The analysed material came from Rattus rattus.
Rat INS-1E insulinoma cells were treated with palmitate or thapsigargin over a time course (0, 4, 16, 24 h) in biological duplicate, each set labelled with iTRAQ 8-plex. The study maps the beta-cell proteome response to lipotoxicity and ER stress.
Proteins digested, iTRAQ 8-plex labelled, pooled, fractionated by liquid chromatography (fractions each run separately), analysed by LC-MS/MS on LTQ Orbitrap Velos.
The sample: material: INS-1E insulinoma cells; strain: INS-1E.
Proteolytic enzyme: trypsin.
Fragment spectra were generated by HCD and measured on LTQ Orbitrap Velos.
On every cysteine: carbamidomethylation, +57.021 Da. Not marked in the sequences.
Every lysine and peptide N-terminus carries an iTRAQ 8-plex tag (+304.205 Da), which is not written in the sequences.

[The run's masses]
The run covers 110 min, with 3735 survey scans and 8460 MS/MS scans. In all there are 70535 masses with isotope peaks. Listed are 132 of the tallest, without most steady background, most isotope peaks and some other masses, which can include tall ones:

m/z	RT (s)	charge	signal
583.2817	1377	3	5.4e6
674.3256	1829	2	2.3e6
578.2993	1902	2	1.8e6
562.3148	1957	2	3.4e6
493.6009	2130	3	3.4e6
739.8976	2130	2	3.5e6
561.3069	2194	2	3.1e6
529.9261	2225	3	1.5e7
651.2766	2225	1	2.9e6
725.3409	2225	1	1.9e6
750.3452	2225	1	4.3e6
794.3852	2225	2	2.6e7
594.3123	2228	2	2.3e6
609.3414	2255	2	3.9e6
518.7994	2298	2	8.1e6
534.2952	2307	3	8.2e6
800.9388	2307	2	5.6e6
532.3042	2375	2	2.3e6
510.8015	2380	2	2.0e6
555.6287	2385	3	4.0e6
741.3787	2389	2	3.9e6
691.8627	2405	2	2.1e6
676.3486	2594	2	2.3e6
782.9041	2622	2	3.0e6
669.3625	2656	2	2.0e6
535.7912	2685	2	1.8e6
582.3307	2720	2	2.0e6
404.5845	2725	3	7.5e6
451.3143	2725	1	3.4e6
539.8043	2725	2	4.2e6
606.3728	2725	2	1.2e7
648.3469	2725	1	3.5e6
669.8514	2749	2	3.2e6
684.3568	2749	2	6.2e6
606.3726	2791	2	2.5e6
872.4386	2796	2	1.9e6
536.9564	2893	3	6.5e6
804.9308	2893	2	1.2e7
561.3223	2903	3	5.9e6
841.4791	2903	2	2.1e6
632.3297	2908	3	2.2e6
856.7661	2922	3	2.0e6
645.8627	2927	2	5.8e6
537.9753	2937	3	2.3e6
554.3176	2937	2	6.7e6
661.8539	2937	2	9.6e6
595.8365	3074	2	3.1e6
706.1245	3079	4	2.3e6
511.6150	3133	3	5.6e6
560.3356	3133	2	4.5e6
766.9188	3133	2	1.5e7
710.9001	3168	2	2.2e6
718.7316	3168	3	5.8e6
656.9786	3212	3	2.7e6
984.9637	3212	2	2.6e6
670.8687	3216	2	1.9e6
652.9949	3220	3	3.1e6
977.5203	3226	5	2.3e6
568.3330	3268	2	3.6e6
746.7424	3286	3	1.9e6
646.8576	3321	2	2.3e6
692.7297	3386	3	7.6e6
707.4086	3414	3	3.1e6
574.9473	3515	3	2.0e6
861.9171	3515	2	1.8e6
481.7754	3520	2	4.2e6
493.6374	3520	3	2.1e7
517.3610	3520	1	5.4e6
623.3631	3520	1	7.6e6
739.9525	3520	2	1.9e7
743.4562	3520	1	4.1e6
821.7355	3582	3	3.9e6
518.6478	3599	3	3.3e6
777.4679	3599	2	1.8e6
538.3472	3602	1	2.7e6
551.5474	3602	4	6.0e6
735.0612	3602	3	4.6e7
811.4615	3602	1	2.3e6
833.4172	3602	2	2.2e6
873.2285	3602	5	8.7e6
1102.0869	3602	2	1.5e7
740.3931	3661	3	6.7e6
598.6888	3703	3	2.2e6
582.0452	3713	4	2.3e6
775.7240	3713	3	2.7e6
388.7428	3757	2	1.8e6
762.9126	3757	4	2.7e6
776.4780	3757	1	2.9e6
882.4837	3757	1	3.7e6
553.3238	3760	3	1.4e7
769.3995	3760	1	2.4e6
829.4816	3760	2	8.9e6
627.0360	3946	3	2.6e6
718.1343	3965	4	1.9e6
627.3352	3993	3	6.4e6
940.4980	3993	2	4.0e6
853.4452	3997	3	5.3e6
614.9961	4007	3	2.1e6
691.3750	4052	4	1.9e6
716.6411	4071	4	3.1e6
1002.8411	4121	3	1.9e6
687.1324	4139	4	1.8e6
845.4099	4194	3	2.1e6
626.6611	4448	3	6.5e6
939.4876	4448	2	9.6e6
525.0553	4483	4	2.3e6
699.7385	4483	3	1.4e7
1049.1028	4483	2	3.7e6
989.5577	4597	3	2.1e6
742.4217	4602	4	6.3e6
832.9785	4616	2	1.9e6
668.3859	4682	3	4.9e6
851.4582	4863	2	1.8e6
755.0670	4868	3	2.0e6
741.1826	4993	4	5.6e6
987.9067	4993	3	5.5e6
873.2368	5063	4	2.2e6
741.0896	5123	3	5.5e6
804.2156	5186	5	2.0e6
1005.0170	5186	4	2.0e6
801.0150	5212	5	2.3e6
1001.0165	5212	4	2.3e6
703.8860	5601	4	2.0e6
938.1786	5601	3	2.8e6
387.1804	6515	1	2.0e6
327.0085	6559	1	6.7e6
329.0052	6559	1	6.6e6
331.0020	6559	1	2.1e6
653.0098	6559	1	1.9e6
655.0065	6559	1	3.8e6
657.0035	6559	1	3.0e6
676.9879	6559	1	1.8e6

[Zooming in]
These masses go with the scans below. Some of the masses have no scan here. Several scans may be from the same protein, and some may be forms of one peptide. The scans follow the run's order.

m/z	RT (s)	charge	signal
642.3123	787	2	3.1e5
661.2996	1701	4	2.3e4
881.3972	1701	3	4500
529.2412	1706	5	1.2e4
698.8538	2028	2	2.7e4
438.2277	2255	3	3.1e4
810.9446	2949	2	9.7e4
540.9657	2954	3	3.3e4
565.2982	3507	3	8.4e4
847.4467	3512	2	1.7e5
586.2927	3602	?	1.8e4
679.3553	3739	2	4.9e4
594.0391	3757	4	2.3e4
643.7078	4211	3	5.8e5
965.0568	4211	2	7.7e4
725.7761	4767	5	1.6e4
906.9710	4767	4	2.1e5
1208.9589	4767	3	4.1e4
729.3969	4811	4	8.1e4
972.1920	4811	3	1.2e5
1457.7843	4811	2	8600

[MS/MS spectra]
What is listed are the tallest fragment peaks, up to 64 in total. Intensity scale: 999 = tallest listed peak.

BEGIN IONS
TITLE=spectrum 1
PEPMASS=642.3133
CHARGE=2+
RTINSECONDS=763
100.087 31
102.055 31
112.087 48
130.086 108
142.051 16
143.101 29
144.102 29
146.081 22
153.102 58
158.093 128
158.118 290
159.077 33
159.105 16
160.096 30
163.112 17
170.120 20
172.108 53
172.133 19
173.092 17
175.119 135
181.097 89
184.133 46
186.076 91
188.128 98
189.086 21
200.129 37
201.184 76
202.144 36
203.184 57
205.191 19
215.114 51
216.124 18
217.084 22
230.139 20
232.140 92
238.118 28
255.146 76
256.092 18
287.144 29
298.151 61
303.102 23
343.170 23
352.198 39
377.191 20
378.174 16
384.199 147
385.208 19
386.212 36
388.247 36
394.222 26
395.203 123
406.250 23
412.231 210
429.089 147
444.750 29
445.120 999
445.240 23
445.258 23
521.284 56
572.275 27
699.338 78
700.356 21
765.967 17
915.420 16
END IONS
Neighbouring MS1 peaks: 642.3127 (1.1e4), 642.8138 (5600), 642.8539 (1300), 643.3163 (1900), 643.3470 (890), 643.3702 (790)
Candidates: no reliable match

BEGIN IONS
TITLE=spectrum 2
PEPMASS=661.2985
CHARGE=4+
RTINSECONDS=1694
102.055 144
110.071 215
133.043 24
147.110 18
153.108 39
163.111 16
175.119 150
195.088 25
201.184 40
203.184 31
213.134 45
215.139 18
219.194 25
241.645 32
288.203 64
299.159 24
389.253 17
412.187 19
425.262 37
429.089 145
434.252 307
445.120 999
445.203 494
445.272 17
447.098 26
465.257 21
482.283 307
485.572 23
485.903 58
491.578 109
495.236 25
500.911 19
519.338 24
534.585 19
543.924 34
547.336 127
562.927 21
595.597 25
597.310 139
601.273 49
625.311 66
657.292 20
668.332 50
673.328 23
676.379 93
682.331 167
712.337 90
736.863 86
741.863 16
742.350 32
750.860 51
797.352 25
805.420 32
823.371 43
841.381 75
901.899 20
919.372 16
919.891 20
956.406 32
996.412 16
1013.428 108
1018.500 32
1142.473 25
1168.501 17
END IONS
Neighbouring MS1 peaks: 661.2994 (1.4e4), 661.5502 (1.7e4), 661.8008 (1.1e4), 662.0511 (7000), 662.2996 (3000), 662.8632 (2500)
Candidates:
1) ELEECQRNHEGDEDDGHIR, 99%
From: E3 ubiquitin-protein ligase CHIP (Stub1, A6HD62, Rattus norvegicus)
Ion assignments: CQR internal (445.203), b1 (434.252), y4 (482.283), immonium H (110.071), b8++ (682.331), y1 (175.119), immonium E (102.055), y5 (597.310), b2 (547.336), y9 (1013.428), b3 (676.379), y6 (712.337), y7 (841.381), b7++ (625.311), y2 (288.203), b9++ (750.860), b12+++ (601.273), y3++ (213.134), y3 (425.262), b10+++ (543.924), y8 (956.406), y4++ (241.645), b9-NH3++ (742.350), b4 (805.420), y10 (1142.473), GH internal (195.088), immonium C(cam) (133.043), y5++ (299.159), b8-H2O++ (673.328), b11+++ (562.927), y4-NH3 (465.257), y7-H2O++ (412.187), b9+++ (500.911), b9-H2O++ (741.863)

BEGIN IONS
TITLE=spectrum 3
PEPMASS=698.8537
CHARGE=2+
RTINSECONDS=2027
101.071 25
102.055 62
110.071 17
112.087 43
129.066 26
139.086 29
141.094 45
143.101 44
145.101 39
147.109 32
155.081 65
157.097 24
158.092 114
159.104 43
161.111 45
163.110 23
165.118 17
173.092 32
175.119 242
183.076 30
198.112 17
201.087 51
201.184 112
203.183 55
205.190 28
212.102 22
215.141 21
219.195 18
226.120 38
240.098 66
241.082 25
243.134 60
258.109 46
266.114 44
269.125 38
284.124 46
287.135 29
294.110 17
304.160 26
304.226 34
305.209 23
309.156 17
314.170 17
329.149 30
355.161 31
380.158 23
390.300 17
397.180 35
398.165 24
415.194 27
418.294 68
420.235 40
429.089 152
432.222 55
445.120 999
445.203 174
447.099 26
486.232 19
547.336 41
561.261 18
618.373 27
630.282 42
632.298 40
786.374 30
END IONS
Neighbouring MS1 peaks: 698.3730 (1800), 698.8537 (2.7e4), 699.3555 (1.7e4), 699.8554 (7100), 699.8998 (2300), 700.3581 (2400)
Candidates:
1) IEAM(+15.99)AEQER, 99%
From: Nuclear pore complex protein Nup133 (Nup133, D3Z8B2, Rattus norvegicus)
Ion assignments: y1 (175.119), y1-NH3 (158.092), b1 (418.294), immonium E (102.055), y3 (432.222), immonium R-NH3 (112.087), b2 (547.336), y5 (632.298), y7-CH4SO (786.374), y2-NH3 (287.135), y3-NH3 (415.194), b3 (618.373), y2 (304.160), immonium Q (101.071), intact tag (305.209), y4 (561.261), a1 (390.300)

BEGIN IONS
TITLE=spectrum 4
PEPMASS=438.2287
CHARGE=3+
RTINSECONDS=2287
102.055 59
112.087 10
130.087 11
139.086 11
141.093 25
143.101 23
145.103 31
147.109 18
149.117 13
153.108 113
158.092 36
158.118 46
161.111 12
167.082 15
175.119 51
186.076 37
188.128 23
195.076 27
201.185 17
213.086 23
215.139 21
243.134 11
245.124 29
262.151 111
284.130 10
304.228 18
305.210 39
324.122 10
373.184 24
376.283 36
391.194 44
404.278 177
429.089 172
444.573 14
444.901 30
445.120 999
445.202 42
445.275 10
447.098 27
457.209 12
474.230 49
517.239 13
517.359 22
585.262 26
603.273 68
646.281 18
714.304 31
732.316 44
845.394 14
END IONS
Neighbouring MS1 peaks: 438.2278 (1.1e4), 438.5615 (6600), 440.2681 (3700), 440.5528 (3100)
Candidates:
1) VLEEM(+15.99)ESR, 99%
From: Protein lin-7 homolog C (Lin7c, Q792I0, Rattus norvegicus)
Ion assignments: b1 (404.278), y2 (262.151), y5-CH4SO (603.273), immonium E (102.055), y1 (175.119), y4-CH4SO (474.230), y6-CH4SO (732.316), y3 (391.194), intact tag (305.210), y1-NH3 (158.092), a1 (376.283), y2-NH3 (245.124), y3-H2O (373.184), y7-CH4SO (845.394), immonium R-NH3 (112.087)

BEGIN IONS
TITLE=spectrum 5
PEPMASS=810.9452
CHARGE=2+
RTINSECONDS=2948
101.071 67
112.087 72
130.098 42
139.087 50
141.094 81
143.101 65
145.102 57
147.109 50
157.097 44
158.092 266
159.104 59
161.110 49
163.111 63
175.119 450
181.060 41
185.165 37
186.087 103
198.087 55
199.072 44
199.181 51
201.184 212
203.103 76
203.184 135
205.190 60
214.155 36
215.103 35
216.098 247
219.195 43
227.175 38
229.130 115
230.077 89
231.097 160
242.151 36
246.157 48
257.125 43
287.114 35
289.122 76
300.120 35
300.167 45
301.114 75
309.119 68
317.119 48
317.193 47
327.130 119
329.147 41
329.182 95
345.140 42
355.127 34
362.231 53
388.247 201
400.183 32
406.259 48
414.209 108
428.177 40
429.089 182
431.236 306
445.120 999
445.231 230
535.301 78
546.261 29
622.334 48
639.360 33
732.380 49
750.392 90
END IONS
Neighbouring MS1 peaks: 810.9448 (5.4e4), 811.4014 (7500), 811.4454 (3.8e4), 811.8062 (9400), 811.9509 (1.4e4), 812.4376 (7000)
Candidates:
1) TESQLIVDNAAR, 99%
From: DNA helicase B (Helb, D4AAN8, Rattus norvegicus)
Ion assignments: y1 (175.119), y4 (431.236), y1-NH3 (158.092), ESQ-H2O internal (327.130), y2-NH3 (229.130), y4-NH3 (414.209), SQL internal (329.182), b4 (750.392), b2 (535.301), DNA internal (301.114), immonium R-NH3 (112.087), immonium Q (101.071), b4-H2O (732.380), b1 (406.259), y2 (246.157), b3 (622.334), y3 (317.193), y3-NH3 (300.167), NAA internal (257.125), ESQ internal (345.140), VDN internal (329.147), VDNA internal (400.183), y5 (546.261)

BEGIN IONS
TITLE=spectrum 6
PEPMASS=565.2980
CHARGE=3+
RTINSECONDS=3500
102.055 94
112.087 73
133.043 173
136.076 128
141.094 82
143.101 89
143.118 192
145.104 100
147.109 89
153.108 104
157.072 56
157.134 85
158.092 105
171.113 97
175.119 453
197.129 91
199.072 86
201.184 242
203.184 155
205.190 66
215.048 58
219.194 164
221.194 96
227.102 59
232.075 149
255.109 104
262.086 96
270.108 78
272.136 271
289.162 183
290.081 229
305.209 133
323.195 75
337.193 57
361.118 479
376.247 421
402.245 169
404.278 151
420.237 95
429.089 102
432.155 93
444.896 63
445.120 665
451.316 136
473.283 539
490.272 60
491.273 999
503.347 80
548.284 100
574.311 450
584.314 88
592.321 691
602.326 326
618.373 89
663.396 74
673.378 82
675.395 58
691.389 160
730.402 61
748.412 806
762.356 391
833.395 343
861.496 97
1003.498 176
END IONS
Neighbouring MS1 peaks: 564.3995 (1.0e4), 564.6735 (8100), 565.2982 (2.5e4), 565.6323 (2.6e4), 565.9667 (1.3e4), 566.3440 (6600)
Candidates:
1) ADTVGLACEAINR, 99%
From: DnaJ heat shock protein family (Hsp40) member C13 (Dnajc13, A0A8I6AFJ7, Rattus norvegicus)
Ion assignments: b2 (491.273), b5 (748.412), b3 (592.321), y4 (473.283), ACE internal (361.118), y1 (175.119), b3-H2O (574.311), b1 (376.247), y6 (762.356), y7 (833.395), y5 (602.326), y2-NH3 (272.136), CE internal (290.081), GL-CO internal (143.118), y2 (289.162), y9 (1003.498), immonium C(cam) (133.043), y3 (402.245), b4 (691.389), AC internal (232.075), intact tag (305.209), y1-NH3 (158.092), b6 (861.496), GL internal (171.113), CE-CO internal (262.086), immonium E (102.055), ACEA internal (432.155), y5-H2O (584.314), b4-H2O (673.378), a4 (663.396), immonium R-NH3 (112.087), b5-H2O (730.402)

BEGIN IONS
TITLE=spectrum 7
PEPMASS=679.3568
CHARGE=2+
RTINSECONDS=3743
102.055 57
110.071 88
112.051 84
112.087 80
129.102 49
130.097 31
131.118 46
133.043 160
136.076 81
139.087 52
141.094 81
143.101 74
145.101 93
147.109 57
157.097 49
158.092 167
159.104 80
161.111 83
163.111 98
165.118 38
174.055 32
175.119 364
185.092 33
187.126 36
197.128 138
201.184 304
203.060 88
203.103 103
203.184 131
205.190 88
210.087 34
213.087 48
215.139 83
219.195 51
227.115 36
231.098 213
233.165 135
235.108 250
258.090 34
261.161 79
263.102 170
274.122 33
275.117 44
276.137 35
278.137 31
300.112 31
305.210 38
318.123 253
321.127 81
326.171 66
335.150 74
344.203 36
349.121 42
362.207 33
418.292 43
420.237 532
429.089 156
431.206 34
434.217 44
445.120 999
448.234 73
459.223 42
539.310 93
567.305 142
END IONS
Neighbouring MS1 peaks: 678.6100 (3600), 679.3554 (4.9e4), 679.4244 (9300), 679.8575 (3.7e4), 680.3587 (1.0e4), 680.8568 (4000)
Candidates:
1) DFITEICR, 99%
From: Polyribonucleotide nucleotidyltransferase 1, mitochondrial (Pnpt1, G3V6G7, Rattus norvegicus)
Ion assignments: b1 (420.237), y1 (175.119), y2-NH3 (318.123), y1-NH3 (158.092), immonium C(cam) (133.043), b2 (567.305), a2 (539.310), immonium R-NH3 (112.087), y2 (335.150), y3 (448.234), immonium E (102.055), intact tag (305.210), y3-NH3 (431.206), FIT internal (362.207)

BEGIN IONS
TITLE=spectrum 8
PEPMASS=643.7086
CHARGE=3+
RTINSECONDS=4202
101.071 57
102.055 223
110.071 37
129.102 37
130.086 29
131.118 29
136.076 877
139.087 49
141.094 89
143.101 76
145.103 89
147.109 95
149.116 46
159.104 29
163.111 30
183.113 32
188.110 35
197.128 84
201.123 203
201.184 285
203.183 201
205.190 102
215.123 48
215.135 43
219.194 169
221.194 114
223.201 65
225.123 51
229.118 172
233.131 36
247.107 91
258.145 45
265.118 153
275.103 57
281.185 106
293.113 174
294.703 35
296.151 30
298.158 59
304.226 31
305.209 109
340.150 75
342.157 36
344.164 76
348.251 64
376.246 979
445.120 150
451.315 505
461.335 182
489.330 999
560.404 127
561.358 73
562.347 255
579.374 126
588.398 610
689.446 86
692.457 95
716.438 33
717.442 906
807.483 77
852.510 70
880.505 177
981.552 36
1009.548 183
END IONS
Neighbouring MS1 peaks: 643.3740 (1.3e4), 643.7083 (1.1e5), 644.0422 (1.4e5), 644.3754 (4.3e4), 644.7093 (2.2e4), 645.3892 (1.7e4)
Candidates:
1) ALVEYEIDLQK, 99%
From: Poly [ADP-ribose] polymerase 1 (Parp1, P27008, Rattus norvegicus)
Ion assignments: b2 (489.330), b1 (376.246), b4 (717.442), immonium Y (136.076), b3 (588.398), y1 (451.315), y2-NH3 (562.347), immonium E (102.055), VE-CO internal (201.123), b6 (1009.548), a2 (461.335), b5 (880.505), EY internal (293.113), VE internal (229.118), EY-CO internal (265.118), a3 (560.404), y2 (579.374), intact tag (305.209), y3 (692.457), a4 (689.446), y4 (807.483), y2-H2O (561.358), a5 (852.510), a1 (348.251), EY-H2O internal (275.103), immonium Q (101.071), a6 (981.552)

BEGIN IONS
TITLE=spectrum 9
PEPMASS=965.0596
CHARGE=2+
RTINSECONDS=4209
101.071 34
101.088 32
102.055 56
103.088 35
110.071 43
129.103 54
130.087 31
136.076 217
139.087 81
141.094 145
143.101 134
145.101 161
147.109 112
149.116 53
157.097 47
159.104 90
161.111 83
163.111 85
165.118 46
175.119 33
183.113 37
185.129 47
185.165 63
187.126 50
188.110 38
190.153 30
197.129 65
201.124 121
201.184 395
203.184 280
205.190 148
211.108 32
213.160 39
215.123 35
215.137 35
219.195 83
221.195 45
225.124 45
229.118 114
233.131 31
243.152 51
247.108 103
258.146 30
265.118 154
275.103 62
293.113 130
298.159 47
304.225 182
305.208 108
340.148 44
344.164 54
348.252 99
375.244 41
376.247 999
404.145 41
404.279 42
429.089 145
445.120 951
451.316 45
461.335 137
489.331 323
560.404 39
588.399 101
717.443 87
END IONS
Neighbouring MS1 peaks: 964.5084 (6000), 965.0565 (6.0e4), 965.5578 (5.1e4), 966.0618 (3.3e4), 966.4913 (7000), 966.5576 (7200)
Same neutral mass as scan 8, at another charge and at about the same time. Shared peaks include scan 8's b1, b2, b3, b4 and y1.
Candidates:
1) ALVEYEIDLQK, 98%
From: Poly [ADP-ribose] polymerase 1 (Parp1, P27008, Rattus norvegicus)
Ion assignments: b1 (376.247), b2 (489.331), immonium Y (136.076), a2 (461.335), intact tag (305.208), b3 (588.399), a1 (348.252), b4 (717.443), immonium E (102.055), y1 (451.316), a3 (560.404), immonium Q (101.071)

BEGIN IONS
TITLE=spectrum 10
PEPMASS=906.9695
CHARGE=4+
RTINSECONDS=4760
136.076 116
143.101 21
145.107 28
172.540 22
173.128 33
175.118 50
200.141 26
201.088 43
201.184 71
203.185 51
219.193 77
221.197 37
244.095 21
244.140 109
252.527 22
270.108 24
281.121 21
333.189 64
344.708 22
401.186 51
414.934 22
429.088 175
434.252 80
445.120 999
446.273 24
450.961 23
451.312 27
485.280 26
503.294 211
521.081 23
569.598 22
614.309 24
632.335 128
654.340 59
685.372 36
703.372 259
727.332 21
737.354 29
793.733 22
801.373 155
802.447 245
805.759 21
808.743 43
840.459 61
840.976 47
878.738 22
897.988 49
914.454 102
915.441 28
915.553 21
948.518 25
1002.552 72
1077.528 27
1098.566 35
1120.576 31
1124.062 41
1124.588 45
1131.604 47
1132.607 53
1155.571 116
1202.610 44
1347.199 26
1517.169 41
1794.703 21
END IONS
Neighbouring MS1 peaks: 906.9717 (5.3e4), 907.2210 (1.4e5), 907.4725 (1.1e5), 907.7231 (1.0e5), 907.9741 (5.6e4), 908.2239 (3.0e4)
Candidates:
1) EYGM(+15.99)IYLGKDTNGENIAESLVAEGLASR, 99%
From: Staphylococcal nuclease domain-containing protein 1 (Snd1, Q66X93, Rattus norvegicus)
Ion assignments: y7 (703.372), y8 (802.447), y5 (503.294), b4 (801.373), y6 (632.335), immonium Y (136.076), b15++ (1155.571), y2-H2O (244.140), b5 (914.454), b1 (434.252), y10 (1002.552), y3 (333.189), b9++ (840.459), b3 (654.340), y11 M+1 (1132.607), y1 (175.118), b10++ (897.988), y11 (1131.604), y12 (1202.610), AE internal (201.088), y7-H2O (685.372), b14++ (1098.566), b6 (1077.528), b19-NH3++ (1347.199), y5-H2O (485.280), b11++ (948.518), y6-H2O (614.309), y4 (446.273), y9 (915.553), EN internal (244.095)

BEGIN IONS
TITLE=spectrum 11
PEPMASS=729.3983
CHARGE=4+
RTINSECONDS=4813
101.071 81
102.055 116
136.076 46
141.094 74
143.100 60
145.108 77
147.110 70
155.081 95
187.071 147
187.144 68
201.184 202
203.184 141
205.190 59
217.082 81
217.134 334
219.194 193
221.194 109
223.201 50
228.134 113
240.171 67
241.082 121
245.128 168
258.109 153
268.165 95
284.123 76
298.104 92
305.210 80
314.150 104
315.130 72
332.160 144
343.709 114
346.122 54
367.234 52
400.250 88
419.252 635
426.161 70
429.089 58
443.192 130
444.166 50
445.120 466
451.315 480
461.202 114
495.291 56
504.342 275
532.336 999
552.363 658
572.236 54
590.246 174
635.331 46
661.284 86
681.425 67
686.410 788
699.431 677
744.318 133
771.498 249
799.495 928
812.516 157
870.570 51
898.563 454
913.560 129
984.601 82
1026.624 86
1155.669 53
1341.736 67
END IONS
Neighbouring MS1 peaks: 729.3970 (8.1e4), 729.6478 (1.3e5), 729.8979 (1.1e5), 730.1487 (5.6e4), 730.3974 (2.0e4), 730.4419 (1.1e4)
Candidates:
1) NLPGLVQEGEPFSEEATLFTK, 99%
From: Staphylococcal nuclease domain-containing protein 1 (Snd1, Q66X93, Rattus norvegicus)
Ion assignments: b2 (532.336), b5 (799.495), b4 (686.410), y3 (699.431), y2 (552.363), b1 (419.252), y1 (451.315), b6 (898.563), PF-CO internal (217.134), a2 (504.342), a5 (771.498), PFSEE internal (590.246), PF internal (245.128), y4 (812.516), QE internal (258.109), EG internal (187.071), PFS internal (332.160), y5 (913.560), immonium E (102.055), EPFS internal (461.202), VQ internal (228.134), PFS-H2O internal (314.150), LPG internal (268.165), PG internal (155.081), PFSEEA internal (661.284), b7 (1026.624), y6 (984.601), immonium Q (101.071), SE internal (217.082), intact tag (305.210), GEP internal (284.123), QEG internal (315.130), y3-H2O (681.425), b10 (1341.736), PGLVQ internal (495.291), SEE internal (346.122), b8 (1155.669), PGLV internal (367.234), a6 (870.570), QEGE internal (444.166)

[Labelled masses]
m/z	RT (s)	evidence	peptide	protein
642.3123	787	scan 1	unknown	-
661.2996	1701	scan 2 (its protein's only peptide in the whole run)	ELEECQRNHEGDEDDGHIR	Stub1 (rests on one peptide)
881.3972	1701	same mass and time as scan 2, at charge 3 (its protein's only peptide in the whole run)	ELEECQRNHEGDEDDGHIR	Stub1 (rests on one peptide)
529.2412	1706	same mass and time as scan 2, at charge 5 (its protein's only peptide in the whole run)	ELEECQRNHEGDEDDGHIR	Stub1 (rests on one peptide)
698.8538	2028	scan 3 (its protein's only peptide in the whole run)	IEAM(+15.99)AEQER	Nup133 (rests on one peptide)
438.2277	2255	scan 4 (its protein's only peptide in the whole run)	VLEEM(+15.99)ESR	Lin7c (rests on one peptide)
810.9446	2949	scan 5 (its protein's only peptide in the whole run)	TESQLIVDNAAR	Helb (rests on one peptide)
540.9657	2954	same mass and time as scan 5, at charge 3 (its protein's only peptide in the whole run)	TESQLIVDNAAR	Helb (rests on one peptide)
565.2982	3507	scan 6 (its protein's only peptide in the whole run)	ADTVGLACEAINR	Dnajc13 (rests on one peptide)
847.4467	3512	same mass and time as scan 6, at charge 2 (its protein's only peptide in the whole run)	ADTVGLACEAINR	Dnajc13 (rests on one peptide)
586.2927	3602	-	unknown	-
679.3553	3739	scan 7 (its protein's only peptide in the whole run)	DFITEICR	Pnpt1 (rests on one peptide)
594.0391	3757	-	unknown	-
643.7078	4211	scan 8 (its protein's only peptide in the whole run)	ALVEYEIDLQK	Parp1 (rests on one peptide)
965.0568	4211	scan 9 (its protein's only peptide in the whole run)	ALVEYEIDLQK	Parp1 (rests on one peptide)
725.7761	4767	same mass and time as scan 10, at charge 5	EYGM(+15.99)IYLGKDTNGENIAESLVAEGLASR	Snd1
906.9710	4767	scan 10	EYGM(+15.99)IYLGKDTNGENIAESLVAEGLASR	Snd1
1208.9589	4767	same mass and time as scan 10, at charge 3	EYGM(+15.99)IYLGKDTNGENIAESLVAEGLASR	Snd1
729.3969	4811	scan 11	NLPGLVQEGEPFSEEATLFTK	Snd1
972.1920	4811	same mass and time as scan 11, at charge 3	NLPGLVQEGEPFSEEATLFTK	Snd1
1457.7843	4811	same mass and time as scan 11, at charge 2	NLPGLVQEGEPFSEEATLFTK	Snd1

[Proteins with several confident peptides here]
- Scans 10 and 11: 2 peptides of Staphylococcal nuclease domain-containing protein 1 (Snd1, Q66X93, Rattus norvegicus). These scans cover residues 107-134 and 565-585 of its 909 residues.